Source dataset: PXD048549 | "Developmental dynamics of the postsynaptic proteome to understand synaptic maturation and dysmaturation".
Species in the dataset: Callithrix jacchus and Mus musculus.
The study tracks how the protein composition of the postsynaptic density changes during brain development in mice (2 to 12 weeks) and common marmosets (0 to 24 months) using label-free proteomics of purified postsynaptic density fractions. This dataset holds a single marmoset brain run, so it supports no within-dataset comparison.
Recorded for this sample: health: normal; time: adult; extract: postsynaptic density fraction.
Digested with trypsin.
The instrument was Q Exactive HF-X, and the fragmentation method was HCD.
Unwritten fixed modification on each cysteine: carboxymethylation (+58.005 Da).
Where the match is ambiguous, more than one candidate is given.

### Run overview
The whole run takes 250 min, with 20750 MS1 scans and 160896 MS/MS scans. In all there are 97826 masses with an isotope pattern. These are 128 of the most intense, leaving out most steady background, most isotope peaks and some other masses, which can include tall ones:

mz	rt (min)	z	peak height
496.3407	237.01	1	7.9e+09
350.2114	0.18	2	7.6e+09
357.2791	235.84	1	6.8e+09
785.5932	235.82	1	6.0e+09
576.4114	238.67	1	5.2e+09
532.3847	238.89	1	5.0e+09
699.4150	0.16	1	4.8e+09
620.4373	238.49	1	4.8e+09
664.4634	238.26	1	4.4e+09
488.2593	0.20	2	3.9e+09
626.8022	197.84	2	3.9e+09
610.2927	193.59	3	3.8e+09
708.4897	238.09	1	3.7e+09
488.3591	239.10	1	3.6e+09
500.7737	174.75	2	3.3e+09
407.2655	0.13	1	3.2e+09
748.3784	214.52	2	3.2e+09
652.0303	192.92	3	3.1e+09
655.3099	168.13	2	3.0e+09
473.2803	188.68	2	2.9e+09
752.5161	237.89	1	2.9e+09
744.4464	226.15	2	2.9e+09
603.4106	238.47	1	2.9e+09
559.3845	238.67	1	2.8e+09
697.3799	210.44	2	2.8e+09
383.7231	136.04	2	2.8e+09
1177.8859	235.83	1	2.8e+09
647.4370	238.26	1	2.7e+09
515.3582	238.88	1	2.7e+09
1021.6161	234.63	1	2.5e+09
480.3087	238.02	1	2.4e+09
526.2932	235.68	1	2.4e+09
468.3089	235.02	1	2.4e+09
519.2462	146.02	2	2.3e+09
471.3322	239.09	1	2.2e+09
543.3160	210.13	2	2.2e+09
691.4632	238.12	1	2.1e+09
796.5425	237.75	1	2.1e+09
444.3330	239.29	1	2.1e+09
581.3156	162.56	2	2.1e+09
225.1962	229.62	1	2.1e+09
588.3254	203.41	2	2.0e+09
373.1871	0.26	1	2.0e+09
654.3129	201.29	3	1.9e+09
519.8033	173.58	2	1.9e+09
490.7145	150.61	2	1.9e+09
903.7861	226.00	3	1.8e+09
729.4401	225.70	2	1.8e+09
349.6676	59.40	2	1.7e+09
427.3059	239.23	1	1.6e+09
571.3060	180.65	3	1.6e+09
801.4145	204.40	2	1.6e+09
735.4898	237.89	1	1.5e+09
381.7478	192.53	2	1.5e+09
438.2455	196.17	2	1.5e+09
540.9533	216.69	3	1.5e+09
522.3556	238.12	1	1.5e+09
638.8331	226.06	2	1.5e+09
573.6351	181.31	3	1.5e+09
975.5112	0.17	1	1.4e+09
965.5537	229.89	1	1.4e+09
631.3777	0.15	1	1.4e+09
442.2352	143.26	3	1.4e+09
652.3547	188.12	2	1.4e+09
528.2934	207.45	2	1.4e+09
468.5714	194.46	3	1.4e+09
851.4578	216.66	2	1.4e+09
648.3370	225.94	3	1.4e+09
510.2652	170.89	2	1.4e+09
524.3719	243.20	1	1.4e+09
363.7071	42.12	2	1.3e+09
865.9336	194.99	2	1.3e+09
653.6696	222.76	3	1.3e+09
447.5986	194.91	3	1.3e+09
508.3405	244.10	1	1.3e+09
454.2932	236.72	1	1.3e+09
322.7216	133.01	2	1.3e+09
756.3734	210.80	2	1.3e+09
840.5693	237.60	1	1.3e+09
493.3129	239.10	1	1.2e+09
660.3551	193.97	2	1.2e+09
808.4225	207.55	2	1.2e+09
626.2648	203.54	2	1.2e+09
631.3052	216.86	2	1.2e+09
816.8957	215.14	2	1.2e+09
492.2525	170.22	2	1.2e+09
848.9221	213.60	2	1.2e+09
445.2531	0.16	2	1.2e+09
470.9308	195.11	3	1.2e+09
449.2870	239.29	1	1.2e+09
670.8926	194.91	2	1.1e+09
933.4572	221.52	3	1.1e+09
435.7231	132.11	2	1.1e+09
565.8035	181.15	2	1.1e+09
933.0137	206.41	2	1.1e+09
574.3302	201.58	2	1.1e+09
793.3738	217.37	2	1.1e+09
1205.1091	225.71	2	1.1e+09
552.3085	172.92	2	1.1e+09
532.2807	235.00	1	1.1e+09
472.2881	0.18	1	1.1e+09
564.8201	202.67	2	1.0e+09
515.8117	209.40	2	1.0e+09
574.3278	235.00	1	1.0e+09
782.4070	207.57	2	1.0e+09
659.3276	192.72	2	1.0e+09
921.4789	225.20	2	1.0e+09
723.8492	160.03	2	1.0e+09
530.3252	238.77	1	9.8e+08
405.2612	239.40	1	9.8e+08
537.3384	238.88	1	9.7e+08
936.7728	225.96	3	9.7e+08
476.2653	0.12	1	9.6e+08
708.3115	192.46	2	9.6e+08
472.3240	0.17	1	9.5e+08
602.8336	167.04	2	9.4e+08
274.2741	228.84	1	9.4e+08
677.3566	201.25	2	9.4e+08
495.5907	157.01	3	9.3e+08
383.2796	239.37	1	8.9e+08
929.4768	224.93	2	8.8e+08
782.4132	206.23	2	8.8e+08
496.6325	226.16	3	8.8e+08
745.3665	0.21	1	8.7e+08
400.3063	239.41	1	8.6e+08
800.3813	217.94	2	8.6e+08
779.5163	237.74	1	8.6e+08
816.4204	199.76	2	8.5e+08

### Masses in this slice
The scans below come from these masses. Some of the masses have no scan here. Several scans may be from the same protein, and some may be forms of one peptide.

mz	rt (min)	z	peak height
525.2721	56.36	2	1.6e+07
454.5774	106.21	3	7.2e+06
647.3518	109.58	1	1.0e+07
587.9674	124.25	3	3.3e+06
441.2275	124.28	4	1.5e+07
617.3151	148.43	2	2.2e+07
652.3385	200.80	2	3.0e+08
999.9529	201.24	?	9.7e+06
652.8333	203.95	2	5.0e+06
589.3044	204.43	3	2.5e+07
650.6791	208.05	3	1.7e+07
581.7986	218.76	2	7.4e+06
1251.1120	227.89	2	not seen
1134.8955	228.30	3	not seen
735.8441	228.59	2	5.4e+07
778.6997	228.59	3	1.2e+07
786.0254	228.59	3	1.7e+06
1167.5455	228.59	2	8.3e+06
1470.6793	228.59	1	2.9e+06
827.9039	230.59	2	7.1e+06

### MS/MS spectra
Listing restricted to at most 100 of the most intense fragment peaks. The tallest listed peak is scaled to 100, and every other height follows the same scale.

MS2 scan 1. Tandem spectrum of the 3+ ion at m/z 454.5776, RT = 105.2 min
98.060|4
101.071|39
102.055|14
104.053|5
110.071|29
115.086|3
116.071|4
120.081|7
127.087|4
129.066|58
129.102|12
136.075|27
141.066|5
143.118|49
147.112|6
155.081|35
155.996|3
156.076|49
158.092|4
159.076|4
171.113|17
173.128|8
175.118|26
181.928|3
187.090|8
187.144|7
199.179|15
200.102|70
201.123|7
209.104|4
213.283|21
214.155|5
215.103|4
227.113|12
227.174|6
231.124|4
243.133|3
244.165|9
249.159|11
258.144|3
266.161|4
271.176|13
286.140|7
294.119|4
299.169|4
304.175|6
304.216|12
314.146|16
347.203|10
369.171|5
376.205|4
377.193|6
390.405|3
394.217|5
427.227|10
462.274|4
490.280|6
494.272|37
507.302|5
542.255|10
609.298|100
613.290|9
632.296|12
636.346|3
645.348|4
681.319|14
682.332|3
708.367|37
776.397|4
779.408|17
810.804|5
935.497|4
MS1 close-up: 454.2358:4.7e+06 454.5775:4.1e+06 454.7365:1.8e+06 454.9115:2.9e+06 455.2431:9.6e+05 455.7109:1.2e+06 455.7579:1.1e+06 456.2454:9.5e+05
Candidate: KHQLLEADISAH
How sure: 99%
Peaks accounted for:
  156.076 y1
  227.113 y2
  314.146 y3
  427.227 y4
  542.255 y5
  613.290 y6
  266.161 b2
  394.217 b3
  507.302 b4
  935.497 b8
  209.104 y2-H2O
  376.205 b3-H2O
  377.193 b3-NH3
  490.280 b4-NH3
  101.071 imm. Q
  102.055 imm. E
  110.071 imm. H

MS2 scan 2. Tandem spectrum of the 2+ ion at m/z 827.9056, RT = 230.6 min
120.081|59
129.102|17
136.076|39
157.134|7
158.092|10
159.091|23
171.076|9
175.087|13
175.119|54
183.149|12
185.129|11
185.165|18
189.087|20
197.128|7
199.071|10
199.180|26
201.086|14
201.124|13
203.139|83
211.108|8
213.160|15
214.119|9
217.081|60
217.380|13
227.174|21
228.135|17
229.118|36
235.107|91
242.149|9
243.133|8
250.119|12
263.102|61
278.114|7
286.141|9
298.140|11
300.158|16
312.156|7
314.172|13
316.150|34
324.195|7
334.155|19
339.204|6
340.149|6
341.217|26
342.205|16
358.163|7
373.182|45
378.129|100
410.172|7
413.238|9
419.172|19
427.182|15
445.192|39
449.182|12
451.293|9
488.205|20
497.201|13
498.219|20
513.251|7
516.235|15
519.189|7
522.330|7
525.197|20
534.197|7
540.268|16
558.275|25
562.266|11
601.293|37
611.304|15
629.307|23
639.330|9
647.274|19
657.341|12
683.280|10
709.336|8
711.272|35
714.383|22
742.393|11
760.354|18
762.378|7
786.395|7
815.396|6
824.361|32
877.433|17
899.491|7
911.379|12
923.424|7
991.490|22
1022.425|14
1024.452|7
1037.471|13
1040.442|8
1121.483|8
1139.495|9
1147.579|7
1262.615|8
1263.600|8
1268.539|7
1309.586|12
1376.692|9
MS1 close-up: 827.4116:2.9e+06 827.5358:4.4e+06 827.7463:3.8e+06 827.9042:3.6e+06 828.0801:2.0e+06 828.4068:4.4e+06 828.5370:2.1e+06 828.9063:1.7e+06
Candidate: DFDFWLSEVEALLA
How sure: 99%
Peaks accounted for:
  203.139 y2
  263.102 b2
  378.129 b3
  525.197 b4
  711.272 b5
  824.361 b6
  911.379 b7
  1040.442 b8
  1139.495 b9
  1268.539 b10
  185.129 y2-H2O
  1022.425 b8-H2O
  1121.483 b9-H2O
  235.107 a2
  497.201 a4
  683.280 a5
  298.140 internal SEV-H2O
  314.172 internal EAL
  316.150 internal SEV
  340.149 internal EVE-H2O
  358.163 internal EVE
  410.172 internal FDF
  413.238 internal VEAL
  445.192 internal SEVE
  449.182 internal DFW
  562.266 internal DFWL
  120.081 imm. F
  159.091 imm. W

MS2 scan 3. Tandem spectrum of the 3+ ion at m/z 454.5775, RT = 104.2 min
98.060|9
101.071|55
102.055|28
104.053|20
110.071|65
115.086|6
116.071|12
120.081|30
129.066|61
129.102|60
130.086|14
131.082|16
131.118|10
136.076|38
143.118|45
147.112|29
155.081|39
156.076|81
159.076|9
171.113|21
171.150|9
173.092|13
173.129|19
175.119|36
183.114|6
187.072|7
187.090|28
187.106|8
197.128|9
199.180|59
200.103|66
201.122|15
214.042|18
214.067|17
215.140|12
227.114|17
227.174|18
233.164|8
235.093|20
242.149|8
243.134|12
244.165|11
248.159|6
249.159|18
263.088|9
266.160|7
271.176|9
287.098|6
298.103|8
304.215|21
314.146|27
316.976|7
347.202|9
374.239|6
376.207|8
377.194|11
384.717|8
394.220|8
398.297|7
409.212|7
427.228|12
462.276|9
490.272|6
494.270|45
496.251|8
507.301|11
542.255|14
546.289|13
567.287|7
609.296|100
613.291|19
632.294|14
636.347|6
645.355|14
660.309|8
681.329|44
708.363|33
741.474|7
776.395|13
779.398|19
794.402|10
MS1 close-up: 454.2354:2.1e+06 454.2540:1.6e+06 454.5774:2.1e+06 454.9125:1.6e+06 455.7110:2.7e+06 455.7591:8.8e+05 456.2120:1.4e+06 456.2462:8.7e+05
Same precursor as scan 1. The peaks in common include scan 1's b3, b4, y1, y2, y3, y4, y5 and y6.
Candidate: KHQLLEADISAH
How sure: 99%
Peaks accounted for:
  156.076 y1
  227.114 y2
  314.146 y3
  427.228 y4
  542.255 y5
  613.291 y6
  266.160 b2
  394.220 b3
  507.301 b4
  409.212 y4-H2O
  376.207 b3-H2O
  377.194 b3-NH3
  490.272 b4-NH3
  101.071 imm. Q
  102.055 imm. E
  110.071 imm. H

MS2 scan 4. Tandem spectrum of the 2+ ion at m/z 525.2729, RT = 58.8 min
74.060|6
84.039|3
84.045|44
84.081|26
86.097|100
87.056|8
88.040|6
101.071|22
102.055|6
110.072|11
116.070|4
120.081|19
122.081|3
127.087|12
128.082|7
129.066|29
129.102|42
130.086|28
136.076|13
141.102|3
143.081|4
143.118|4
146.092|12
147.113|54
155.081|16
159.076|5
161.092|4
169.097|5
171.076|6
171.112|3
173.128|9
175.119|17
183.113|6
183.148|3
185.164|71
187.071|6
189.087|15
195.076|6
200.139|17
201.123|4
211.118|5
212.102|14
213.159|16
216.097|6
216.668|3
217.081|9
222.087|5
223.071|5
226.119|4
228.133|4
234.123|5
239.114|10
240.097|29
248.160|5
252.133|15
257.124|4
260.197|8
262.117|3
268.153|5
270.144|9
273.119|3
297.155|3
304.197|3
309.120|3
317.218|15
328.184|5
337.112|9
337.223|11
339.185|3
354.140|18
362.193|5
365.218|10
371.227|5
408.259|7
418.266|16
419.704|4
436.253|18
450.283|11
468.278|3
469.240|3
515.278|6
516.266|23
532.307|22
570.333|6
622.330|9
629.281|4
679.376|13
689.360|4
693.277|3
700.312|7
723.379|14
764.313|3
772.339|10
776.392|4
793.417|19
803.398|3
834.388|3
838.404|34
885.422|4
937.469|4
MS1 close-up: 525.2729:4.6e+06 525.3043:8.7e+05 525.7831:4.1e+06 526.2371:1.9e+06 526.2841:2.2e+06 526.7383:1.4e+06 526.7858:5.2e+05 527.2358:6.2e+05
Candidate: QQNFNTGIK
How sure: 99%
Peaks accounted for:
  147.113 y1
  260.197 y2
  317.218 y3
  418.266 y4
  532.307 y5
  679.376 y6
  793.417 y7
  257.124 b2
  129.102 y1-H2O
  130.086 y1-NH3
  201.123 y4-NH3 2+
  515.278 y5-NH3
  776.392 y7-NH3
  239.114 b2-H2O
  240.097 b2-NH3
  354.140 b3-NH3
  772.339 b7-H2O
  885.422 b8-H2O
  101.071 a1
  516.266 precursor-H2O 2+
  273.119 internal NTG
  74.060 imm. T
  84.045 imm. Q-NH3
  84.081 imm. K-NH3
  86.097 imm. L/I
  87.056 imm. N
  120.081 imm. F

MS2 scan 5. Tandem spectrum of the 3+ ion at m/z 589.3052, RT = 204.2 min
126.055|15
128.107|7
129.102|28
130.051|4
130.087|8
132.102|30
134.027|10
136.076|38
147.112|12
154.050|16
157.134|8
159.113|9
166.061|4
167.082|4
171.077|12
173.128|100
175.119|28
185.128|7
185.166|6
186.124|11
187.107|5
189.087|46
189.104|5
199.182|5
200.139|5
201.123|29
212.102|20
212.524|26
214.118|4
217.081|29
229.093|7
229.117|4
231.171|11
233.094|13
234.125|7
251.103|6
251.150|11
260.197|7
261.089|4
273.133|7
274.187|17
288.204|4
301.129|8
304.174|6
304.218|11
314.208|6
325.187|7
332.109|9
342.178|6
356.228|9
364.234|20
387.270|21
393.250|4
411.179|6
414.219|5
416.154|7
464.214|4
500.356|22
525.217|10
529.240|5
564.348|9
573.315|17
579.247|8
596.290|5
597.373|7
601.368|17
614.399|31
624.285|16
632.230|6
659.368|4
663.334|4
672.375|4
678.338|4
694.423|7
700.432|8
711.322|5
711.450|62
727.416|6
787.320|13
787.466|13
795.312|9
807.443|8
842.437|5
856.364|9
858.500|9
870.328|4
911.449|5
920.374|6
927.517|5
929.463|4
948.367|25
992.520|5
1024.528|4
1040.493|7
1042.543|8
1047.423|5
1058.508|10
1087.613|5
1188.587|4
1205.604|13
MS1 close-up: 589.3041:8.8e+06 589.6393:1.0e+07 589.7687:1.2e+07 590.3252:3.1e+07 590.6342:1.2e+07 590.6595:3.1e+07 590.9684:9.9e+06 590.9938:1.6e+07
Candidate: SEDYGKDLASVNNLLK
How sure: 98%
Peaks accounted for:
  147.112 y1
  260.197 y2
  601.368 y5
  700.432 y6
  787.466 y7
  858.500 y8
  217.081 b2
  332.109 b3
  795.312 b7
  129.102 y1-H2O
  130.087 y1-NH3
  189.087 a2
  136.076 imm. Y

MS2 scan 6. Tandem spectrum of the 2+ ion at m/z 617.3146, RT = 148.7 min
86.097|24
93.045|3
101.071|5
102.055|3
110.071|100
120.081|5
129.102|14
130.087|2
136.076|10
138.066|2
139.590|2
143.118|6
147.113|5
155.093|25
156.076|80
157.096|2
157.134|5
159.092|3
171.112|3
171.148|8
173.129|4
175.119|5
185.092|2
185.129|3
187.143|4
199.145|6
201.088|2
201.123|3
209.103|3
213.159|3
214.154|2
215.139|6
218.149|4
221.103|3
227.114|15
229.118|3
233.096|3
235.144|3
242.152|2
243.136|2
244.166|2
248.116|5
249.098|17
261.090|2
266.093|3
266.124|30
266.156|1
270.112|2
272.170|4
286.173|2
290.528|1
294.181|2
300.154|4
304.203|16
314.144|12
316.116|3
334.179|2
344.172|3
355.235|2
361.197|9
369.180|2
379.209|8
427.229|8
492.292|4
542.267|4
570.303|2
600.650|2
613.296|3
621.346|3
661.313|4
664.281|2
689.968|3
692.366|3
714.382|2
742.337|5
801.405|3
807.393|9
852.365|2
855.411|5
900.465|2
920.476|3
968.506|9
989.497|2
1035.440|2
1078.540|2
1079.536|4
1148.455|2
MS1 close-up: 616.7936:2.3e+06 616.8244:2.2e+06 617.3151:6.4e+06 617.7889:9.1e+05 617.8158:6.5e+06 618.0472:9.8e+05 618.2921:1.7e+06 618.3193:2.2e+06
Relative to scan 3, the neutral mass is about 128.10 Da lighter. Recurring here: scan 3's y1, y2, y3, y4, y5 and y6. Shifted by that mass: scan 3's b3 to 266.124 (b2 here), b4 to 379.209 (b3 here).
Candidate: HQLLEADISAH
How sure: 99%
Peaks accounted for:
  156.076 y1
  227.114 y2
  314.144 y3
  427.229 y4
  542.267 y5
  613.296 y6
  742.337 y7
  855.411 y8
  968.506 y9
  266.124 b2
  379.209 b3
  492.292 b4
  621.346 b5
  692.366 b6
  807.393 b7
  920.476 b8
  1078.540 b10
  138.066 y1-H2O
  209.103 y2-H2O
  1079.536 y10-NH3
  248.116 b2-H2O
  249.098 b2-NH3
  361.197 b3-H2O
  989.497 b9-H2O
  173.129 internal IS-CO
  201.088 internal EA
  201.123 internal IS
  214.154 internal QL-CO
  215.139 internal LE-CO
  229.118 internal DI
  242.152 internal QL
  243.136 internal LE
  300.154 internal ADI
  316.116 internal EAD
  355.235 internal QLL
  86.097 imm. L/I
  101.071 imm. Q
  102.055 imm. E
  110.071 imm. H

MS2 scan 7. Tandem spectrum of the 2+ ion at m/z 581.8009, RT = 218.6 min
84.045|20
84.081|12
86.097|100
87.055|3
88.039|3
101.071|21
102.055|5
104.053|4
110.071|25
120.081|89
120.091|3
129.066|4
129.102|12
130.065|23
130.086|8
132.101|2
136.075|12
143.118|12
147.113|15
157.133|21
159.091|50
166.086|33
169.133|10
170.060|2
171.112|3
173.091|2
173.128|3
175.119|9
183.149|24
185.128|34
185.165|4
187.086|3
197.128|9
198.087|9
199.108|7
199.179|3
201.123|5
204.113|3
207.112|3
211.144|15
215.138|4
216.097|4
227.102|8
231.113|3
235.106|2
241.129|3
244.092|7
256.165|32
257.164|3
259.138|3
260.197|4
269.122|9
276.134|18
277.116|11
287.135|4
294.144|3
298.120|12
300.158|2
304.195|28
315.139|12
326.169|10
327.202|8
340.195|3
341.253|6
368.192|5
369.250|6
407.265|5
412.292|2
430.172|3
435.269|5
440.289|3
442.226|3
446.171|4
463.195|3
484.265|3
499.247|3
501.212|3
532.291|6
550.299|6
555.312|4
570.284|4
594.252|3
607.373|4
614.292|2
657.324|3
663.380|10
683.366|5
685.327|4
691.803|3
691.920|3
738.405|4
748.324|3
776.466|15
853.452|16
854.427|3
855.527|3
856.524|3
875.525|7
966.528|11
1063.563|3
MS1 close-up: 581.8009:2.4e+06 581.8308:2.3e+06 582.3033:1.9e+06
Candidate: LAALADQWQF
How sure: 99%
Peaks accounted for:
  166.086 y1
  294.144 y2
  185.128 b2
  256.165 b3
  369.250 b4
  440.289 b5
  555.312 b6
  683.366 b7
  276.134 y2-H2O
  277.116 y2-NH3
  463.195 y3-NH3
  157.133 a2
  341.253 a4
  412.292 a5
  327.202 internal AALA
  430.172 internal DQW
  501.212 internal ADQW
  84.045 imm. Q-NH3
  86.097 imm. L/I
  88.039 imm. D
  101.071 imm. Q
  120.081 imm. F
  159.091 imm. W

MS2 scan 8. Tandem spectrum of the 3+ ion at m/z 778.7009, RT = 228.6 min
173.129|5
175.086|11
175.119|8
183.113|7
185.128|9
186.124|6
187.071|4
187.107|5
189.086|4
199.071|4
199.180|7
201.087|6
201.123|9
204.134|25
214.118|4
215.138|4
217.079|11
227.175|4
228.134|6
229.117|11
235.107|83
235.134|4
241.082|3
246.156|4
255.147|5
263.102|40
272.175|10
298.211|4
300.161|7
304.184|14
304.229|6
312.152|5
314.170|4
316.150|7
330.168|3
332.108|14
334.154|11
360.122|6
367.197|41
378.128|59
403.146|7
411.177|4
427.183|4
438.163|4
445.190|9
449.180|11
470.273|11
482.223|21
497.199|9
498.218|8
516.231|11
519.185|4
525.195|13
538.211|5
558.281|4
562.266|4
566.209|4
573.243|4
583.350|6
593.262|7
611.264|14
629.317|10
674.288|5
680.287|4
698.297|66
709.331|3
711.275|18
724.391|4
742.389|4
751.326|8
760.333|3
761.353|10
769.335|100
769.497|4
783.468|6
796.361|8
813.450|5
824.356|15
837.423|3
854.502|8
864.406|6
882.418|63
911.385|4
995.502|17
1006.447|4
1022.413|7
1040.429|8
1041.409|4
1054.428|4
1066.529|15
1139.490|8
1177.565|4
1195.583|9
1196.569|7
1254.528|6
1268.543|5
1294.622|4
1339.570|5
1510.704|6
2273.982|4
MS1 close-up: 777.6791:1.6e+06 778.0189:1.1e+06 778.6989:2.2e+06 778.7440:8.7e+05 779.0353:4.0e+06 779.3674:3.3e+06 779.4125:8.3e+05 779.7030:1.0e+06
Against scan 2, this peptide measures about 679.28 Da heavier. Shared peaks include scan 2's b3, b4, b5, b6, b7, b8, b9 and b10. Shifted by that mass: scan 2's y2 to 882.418 (y8 here).
Candidate: DFDFWLSEVEALLASEDYGK
How sure: 99%
Peaks accounted for:
  204.134 y2
  367.197 y3
  482.223 y4
  611.264 y5
  698.297 y6
  769.335 y7
  882.418 y8
  995.502 y9
  1066.529 y10
  1195.583 y11
  263.102 b2
  378.128 b3
  525.195 b4
  711.275 b5
  824.356 b6
  911.385 b7
  1040.429 b8
  1139.490 b9
  1268.543 b10
  1339.570 b11
  186.124 y2-H2O
  187.107 y2-NH3
  680.287 y6-H2O
  751.326 y7-H2O
  864.406 y8-H2O
  1177.565 y11-H2O
  360.122 b3-H2O
  1022.413 b8-H2O
  235.107 a2
  497.199 a4
  796.361 a6
  173.129 internal LS-CO
  183.113 internal LS-H2O
  185.128 internal AL
  199.180 internal LL-CO
  201.087 internal EA
  201.123 internal LS
  227.175 internal LL
  229.117 internal EV
  298.211 internal ALL
  312.152 internal LSE-H2O
  314.170 internal EAL
  316.150 internal SEV
  330.168 internal LSE
  332.108 internal SED
  334.154 internal FW
  403.146 internal ASED
  445.190 internal SEVE
  449.180 internal DFW
  562.266 internal DFWL

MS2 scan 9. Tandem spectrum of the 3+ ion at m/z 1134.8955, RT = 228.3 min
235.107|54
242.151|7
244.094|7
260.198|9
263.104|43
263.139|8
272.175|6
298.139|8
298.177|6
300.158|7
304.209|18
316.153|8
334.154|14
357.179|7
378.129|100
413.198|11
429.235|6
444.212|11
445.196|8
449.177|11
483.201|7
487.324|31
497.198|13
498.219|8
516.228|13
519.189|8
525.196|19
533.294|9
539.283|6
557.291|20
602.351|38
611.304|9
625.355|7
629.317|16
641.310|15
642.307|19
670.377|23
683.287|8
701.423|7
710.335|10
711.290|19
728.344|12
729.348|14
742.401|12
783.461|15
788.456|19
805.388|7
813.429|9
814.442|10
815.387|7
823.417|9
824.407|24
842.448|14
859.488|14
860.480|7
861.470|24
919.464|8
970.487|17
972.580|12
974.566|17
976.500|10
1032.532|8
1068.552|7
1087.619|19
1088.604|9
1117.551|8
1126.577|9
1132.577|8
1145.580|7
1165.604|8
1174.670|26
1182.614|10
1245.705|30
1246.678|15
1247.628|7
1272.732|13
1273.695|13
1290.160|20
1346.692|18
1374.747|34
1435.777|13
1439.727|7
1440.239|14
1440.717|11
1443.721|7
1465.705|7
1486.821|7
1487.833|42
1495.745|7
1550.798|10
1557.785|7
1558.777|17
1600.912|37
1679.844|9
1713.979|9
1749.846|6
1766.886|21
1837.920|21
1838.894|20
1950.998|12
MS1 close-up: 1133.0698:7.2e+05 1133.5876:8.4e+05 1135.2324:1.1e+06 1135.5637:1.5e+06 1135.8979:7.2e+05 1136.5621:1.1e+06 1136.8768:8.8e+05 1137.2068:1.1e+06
Compared with scan 8, this peptide measures about 1068.58 Da heavier. Recurring here: that scan's b2, b3, b4 and b5. Shifted by that mass: that scan's y2 to 1272.732 (y12 here), y3 to 1435.777 (y13 here), y4 to 1550.798 (y14 here), y5 to 1679.844 (y15 here), y6 to 1766.886 (y16 here).
Candidate: DFDFWLSEVEALLASEDYGKDLASVN(deam)NLLK
How sure: 95%
Peaks accounted for:
  260.198 y2
  487.324 y4
  602.351 y5
  701.423 y6
  788.456 y7
  859.488 y8
  972.580 y9
  1087.619 y10
  1272.732 y12
  1435.777 y13
  1550.798 y14
  1679.844 y15
  1766.886 y16
  1837.920 y17
  919.464 y17 2+
  1950.998 y18
  1032.532 y19 2+
  1132.577 y21 2+
  1290.160 y24 2+
  1346.692 y25 2+
  1439.727 y26 2+
  263.104 b2
  378.129 b3
  525.196 b4
  711.290 b5
  842.448 y8-NH3
  1749.846 y16-NH3
  235.107 a2
  683.287 a5
  298.139 internal SEV-H2O
  300.158 internal VEA
  316.153 internal SEV
  429.235 internal LSEV
  445.196 internal SEVE
  1440.239 y26 2+ 13C

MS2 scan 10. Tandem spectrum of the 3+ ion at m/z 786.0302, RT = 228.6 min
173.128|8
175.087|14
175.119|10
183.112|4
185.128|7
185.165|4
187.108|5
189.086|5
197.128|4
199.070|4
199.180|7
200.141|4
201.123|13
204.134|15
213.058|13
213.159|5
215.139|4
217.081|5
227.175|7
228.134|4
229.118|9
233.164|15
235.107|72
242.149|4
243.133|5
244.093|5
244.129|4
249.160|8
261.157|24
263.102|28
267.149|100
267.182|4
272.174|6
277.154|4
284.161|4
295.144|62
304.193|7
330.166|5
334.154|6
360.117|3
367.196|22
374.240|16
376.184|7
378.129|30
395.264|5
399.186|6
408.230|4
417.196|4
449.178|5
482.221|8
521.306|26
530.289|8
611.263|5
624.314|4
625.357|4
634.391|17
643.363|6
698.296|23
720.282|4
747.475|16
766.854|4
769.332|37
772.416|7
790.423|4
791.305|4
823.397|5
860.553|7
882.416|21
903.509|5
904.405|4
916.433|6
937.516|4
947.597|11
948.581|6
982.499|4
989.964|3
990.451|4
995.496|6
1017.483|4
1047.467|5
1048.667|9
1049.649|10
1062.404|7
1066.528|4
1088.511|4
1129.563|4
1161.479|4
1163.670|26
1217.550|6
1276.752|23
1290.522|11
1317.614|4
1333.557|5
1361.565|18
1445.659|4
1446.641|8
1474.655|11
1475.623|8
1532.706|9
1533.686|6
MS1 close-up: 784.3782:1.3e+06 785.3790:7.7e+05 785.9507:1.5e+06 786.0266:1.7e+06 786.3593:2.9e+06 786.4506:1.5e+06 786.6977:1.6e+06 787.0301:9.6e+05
Against scan 8, the neutral mass is about 21.99 Da heavier. Recurring here: that scan's y3, y4, y5, y6, y7, y8, y9 and y10. Shifted by that mass: scan 8's b8 to 1062.404, b9 to 1161.479, b10 to 1290.522, b11 to 1361.565.
Candidate: DFDFWLSEVEALLASEDYGK, carrying a sodium ion in place of a proton (+21.982 Da) at an undetermined site
How sure: 90%
Peaks accounted for:
  204.134 y2
  367.196 y3
  482.221 y4
  611.263 y5
  698.296 y6
  769.332 y7
  882.416 y8
  995.496 y9
  1066.528 y10
  1445.659 y13
  1532.706 y14
  766.854 y14 2+
  823.397 y15 2+
  916.433 y16 2+
  989.964 y17 2+
  1047.467 y18 2+
  263.102 b2
  378.129 b3
  1062.404 b8
  1161.479 b9
  1290.522 b10
  1361.565 b11
  1474.655 b12
  187.108 y2-NH3
  360.117 b3-H2O
  235.107 a2
  1333.557 a11
  1446.641 a12
  449.178 internal DFW

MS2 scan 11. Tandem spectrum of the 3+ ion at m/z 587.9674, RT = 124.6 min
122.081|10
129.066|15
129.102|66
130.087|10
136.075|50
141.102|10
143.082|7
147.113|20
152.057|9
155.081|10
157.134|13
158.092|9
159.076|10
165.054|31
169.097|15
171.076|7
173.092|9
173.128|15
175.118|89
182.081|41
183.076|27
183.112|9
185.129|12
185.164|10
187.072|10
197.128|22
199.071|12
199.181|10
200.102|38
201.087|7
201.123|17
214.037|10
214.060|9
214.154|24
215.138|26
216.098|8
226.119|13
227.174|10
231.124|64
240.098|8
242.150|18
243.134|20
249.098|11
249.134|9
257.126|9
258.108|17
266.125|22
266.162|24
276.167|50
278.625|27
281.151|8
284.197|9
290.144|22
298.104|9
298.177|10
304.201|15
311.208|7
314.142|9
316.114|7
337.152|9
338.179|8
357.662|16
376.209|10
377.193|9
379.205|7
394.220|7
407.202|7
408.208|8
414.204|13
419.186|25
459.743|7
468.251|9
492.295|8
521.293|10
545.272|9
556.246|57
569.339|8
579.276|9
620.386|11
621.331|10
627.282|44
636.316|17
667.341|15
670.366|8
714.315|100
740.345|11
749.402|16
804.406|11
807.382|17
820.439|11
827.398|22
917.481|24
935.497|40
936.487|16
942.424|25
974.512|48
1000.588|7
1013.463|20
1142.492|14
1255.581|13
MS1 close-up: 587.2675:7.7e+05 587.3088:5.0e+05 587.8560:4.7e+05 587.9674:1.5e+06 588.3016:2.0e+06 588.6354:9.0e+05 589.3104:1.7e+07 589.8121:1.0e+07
Relative to scan 1, this peptide measures about 400.17 Da heavier. Recurring here: that scan's b2, b3 and b8. Moved by the same mass: scan 1's y1 to 556.246 (y4 here), y2 to 627.282 (y5 here), y3 to 714.315 (y6 here), y4 to 827.398 (y7 here), y5 to 942.424 (y8 here).
Candidate: KHQLLEADISAHEDR
How sure: 99%
Peaks accounted for:
  175.118 y1
  290.144 y2
  419.186 y3
  556.246 y4
  278.625 y4 2+
  627.282 y5
  314.142 y5 2+
  714.315 y6
  357.662 y6 2+
  827.398 y7
  414.204 y7 2+
  942.424 y8
  1013.463 y9
  1142.492 y10
  1255.581 y11
  266.162 b2
  394.220 b3
  620.386 b5
  935.497 b8
  468.251 b8 2+
  158.092 y1-NH3
  740.345 y13-NH3 2+
  249.134 b2-NH3
  376.209 b3-H2O
  377.193 b3-NH3
  917.481 b8-H2O
  459.743 b8-NH3 2+
  298.104 internal EAD-H2O
  316.114 internal EAD
  379.205 internal HQL
  492.295 internal HQLL

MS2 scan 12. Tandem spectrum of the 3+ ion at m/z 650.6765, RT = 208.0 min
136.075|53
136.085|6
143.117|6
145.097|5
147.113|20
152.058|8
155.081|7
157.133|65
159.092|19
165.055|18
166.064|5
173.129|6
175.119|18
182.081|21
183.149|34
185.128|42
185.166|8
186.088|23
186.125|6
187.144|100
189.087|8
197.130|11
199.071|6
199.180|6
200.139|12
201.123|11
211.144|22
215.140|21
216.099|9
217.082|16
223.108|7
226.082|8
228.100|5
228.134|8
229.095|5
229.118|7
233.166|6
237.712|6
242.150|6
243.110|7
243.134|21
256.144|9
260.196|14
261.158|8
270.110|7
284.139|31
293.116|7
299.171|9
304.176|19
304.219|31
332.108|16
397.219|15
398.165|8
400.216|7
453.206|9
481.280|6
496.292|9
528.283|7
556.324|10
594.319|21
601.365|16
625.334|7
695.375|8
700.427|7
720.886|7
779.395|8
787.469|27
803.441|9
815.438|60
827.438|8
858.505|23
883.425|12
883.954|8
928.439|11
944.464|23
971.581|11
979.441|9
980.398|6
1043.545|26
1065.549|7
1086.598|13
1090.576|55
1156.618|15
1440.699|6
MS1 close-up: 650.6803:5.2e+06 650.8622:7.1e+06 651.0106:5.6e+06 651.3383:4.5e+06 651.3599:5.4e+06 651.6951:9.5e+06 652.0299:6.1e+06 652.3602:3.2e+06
Compared with scan 5, this peptide measures about 184.11 Da heavier. Recurring here: that scan's y1, y2, y5, y6, y7 and y8. Moved by the same mass: scan 5's b7 to 979.441 (b9 here).
Candidate: LASEDYGKDLASVNNLLK
How sure: 99%
Peaks accounted for:
  147.113 y1
  260.196 y2
  187.144 y3 2+
  601.365 y5
  700.427 y6
  787.469 y7
  858.505 y8
  971.581 y9
  1086.598 y10
  185.128 b2
  979.441 b9
  157.133 a2
  332.108 internal SED
  136.075 imm. Y

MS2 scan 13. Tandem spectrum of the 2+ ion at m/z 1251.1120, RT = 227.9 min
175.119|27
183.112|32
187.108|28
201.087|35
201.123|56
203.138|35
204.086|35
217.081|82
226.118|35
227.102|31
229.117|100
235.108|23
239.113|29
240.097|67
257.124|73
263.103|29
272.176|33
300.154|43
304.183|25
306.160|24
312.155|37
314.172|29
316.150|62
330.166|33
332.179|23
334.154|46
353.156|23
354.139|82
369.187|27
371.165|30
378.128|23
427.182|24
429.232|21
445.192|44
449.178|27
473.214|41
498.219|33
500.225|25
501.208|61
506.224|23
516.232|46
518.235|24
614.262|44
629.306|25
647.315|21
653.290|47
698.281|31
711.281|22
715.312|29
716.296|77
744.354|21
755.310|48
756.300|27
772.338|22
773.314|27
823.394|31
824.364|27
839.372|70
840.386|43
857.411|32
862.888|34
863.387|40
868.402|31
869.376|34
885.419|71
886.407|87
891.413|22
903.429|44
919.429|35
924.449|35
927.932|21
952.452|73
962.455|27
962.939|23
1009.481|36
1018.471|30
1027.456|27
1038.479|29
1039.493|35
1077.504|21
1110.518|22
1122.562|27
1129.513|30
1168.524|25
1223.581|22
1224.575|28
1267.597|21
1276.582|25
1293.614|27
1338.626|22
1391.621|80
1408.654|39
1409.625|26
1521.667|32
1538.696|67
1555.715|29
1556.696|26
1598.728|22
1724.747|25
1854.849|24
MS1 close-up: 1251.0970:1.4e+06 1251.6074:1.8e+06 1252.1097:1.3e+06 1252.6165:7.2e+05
Candidate: QQNFNTGIKDFDFWLSEVEAL
How sure: 90%
Peaks accounted for:
  203.138 y2
  332.179 y3
  647.315 y6
  257.124 b2
  371.165 b3
  518.235 b4
  903.429 b8
  1293.614 b11
  1408.654 b12
  1555.715 b13
  1854.849 b15
  927.932 b15 2+
  314.172 y3-H2O
  629.306 y6-H2O
  239.113 b2-H2O
  240.097 b2-NH3
  353.156 b3-H2O
  354.139 b3-NH3
  500.225 b4-H2O
  501.208 b4-NH3
  614.262 b5-H2O
  715.312 b6-H2O
  716.296 b6-NH3
  772.338 b7-H2O
  773.314 b7-NH3
  885.419 b8-H2O
  886.407 b8-NH3
  1129.513 b10-NH3
  1276.582 b11-NH3
  1391.621 b12-NH3
  1538.696 b13-NH3
  1724.747 b14-NH3
  862.888 b14-NH3 2+
  919.429 b15-NH3 2+
  962.455 b16-H2O 2+
  962.939 b16-NH3 2+
  1027.456 b17-NH3 2+
  183.112 internal LS-H2O
  201.087 internal EA
  201.123 internal LS
  217.081 internal SE
  229.117 internal EV
  235.108 internal DF-CO
  263.103 internal DF
  300.154 internal VEA
  306.160 internal FW-CO
  312.155 internal LSE-H2O
  316.150 internal SEV
  330.166 internal LSE
  334.154 internal FW
  378.128 internal DFD
  429.232 internal LSEV
  445.192 internal SEVE
  449.178 internal DFW
  506.224 internal KDFD
  863.387 b14-NH3 2+ 13C

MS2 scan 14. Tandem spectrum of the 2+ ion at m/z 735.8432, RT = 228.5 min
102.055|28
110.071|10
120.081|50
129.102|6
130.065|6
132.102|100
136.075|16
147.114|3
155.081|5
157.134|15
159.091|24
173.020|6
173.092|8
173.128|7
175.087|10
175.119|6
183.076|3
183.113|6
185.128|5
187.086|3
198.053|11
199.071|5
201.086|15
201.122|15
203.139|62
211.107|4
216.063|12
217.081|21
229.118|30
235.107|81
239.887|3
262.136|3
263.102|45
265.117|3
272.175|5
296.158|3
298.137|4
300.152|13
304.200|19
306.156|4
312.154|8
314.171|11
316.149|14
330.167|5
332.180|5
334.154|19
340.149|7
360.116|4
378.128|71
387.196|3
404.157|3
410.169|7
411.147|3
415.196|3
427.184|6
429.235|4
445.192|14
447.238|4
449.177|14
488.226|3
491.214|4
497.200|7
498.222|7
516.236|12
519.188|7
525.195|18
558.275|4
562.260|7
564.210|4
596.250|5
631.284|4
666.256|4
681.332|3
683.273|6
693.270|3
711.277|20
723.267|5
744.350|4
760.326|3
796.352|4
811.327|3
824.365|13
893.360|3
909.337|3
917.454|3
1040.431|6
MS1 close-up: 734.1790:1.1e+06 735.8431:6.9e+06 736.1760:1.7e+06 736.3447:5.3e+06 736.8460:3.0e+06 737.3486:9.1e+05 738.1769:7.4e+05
Against scan 2, this peptide measures about 184.12 Da lighter. Shared peaks include scan 2's b2, b3, b4, b5, b6 and b8.
Candidate: DFDFWLSEVEAL
How sure: 99%
Peaks accounted for:
  132.102 y1
  203.139 y2
  332.180 y3
  263.102 b2
  378.128 b3
  525.195 b4
  711.277 b5
  824.365 b6
  1040.431 b8
  185.128 y2-H2O
  314.171 y3-H2O
  360.116 b3-H2O
  693.270 b5-H2O
  235.107 a2
  497.200 a4
  173.092 internal EA-CO
  173.128 internal LS-CO
  183.076 internal EA-H2O
  183.113 internal LS-H2O
  199.071 internal SE-H2O
  201.086 internal EA
  201.122 internal LS
  211.107 internal EV-H2O
  217.081 internal SE
  229.118 internal EV
  298.137 internal SEV-H2O
  300.152 internal VEA
  306.156 internal FW-CO
  312.154 internal LSE-H2O
  316.149 internal SEV
  330.167 internal LSE
  334.154 internal FW
  410.169 internal FDF
  429.235 internal LSEV
  445.192 internal SEVE
  447.238 internal FWL
  449.177 internal DFW
  562.260 internal DFWL
  596.250 internal FDFW
  102.055 imm. E
  120.081 imm. F
  159.091 imm. W

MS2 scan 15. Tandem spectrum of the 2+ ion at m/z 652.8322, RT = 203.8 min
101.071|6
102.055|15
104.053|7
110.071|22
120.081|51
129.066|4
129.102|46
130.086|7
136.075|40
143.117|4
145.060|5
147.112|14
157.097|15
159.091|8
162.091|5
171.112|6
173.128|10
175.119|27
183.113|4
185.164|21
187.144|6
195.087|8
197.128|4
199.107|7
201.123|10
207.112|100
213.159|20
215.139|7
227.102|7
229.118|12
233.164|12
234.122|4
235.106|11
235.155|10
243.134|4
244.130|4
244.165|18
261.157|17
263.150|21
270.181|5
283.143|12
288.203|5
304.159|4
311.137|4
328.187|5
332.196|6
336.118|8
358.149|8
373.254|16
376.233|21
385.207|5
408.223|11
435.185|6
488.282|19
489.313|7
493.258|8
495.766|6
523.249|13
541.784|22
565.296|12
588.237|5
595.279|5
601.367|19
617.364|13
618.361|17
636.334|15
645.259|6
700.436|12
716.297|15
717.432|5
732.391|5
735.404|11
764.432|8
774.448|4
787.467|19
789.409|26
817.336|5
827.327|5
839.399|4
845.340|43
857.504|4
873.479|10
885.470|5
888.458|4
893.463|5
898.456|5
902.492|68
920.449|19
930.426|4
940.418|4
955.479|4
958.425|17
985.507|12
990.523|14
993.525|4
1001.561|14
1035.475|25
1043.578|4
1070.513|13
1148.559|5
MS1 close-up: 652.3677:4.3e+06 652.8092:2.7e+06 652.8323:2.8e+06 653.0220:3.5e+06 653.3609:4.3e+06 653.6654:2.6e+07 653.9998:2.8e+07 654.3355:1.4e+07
Candidate: GVIDMGN(deam)SLIER
How sure: 95%
Peaks accounted for:
  175.119 y1
  304.159 y2
  617.364 y5
  732.391 y6
  789.409 y7
  920.449 y8
  1035.475 y9
  1148.559 y10
  157.097 b2
  270.181 b3
  385.207 b4
  129.102 a2
  102.055 imm. E
  104.053 imm. M

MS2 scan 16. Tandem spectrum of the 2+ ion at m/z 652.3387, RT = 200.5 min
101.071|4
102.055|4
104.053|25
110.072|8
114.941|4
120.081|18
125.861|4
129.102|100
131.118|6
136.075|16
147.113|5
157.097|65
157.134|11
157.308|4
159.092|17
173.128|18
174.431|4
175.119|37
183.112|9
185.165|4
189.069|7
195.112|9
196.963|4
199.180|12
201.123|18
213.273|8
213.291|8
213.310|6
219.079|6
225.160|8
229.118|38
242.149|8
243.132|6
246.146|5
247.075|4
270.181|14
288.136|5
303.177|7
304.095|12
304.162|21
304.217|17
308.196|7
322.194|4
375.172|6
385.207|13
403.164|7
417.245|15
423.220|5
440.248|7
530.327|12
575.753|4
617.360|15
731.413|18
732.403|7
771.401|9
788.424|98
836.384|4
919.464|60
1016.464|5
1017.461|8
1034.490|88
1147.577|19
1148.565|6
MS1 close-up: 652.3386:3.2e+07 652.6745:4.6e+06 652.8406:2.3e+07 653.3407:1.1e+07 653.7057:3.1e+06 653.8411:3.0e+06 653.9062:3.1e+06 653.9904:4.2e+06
Against scan 15, the neutral mass is about 0.99 Da lighter. Shared peaks include scan 15's b2, b3, b4, y1, y2 and y5. Shifted by that mass: scan 15's y7 to 788.424, y8 to 919.464, y9 to 1034.490, y10 to 1147.577.
Candidate: GVIDMGNSLIER
How sure: 99%
Peaks accounted for:
  175.119 y1
  304.162 y2
  417.245 y3
  530.327 y4
  617.360 y5
  788.424 y7
  919.464 y8
  1034.490 y9
  1147.577 y10
  157.097 b2
  270.181 b3
  385.207 b4
  771.401 y7-NH3
  1017.461 y9-NH3
  129.102 a2
  173.128 internal SL-CO
  183.112 internal SL-H2O
  189.069 internal MG
  201.123 internal SL
  219.079 internal DM-CO
  229.118 internal ID
  243.132 internal IE
  247.075 internal DM
  304.095 internal DMG
  102.055 imm. E
  104.053 imm. M

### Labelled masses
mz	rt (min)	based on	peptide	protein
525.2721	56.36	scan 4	QQNFNTGIK	SPTAN1
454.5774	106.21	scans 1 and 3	KHQLLEADISAH	SPTAN1
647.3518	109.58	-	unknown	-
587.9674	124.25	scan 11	KHQLLEADISAHEDR	SPTAN1
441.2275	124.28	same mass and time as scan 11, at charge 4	KHQLLEADISAHEDR	SPTAN1
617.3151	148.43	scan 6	HQLLEADISAH	SPTAN1
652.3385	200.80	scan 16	GVIDMGNSLIER	SPTAN1
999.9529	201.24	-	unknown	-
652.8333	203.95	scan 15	GVIDMGN(deam)SLIER	SPTAN1
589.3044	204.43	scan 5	SEDYGKDLASVNNLLK	SPTAN1
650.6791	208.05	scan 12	LASEDYGKDLASVNNLLK	SPTAN1
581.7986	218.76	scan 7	LAALADQWQF	SPTAN1
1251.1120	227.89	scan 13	QQNFNTGIKDFDFWLSEVEAL	SPTAN1
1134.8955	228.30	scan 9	DFDFWLSEVEALLASEDYGKDLASVN(deam)NLLK	SPTAN1
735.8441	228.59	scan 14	DFDFWLSEVEAL	SPTAN1
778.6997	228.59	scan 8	DFDFWLSEVEALLASEDYGK	SPTAN1
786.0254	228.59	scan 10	DFDFWLSEVEALLASEDYGK plus a sodium ion in place of a proton (+21.982 Da), site not determined	SPTAN1
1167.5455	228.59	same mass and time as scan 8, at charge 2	DFDFWLSEVEALLASEDYGK	SPTAN1
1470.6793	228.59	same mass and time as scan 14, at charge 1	DFDFWLSEVEAL	SPTAN1
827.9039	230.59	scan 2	DFDFWLSEVEALLA	SPTAN1

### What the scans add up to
- Scans 1, 2, 3, 4, 5, 6, 7, 8, 9, 10, 11, 12, 13, 14, 15 and 16: 13 peptides of Spectrin alpha chain, non-erythrocytic 1 (SPTAN1, U3CBW2). These scans cover residues 1613-1624, 1638-1647 and 1665-1718 of its 2477 residues.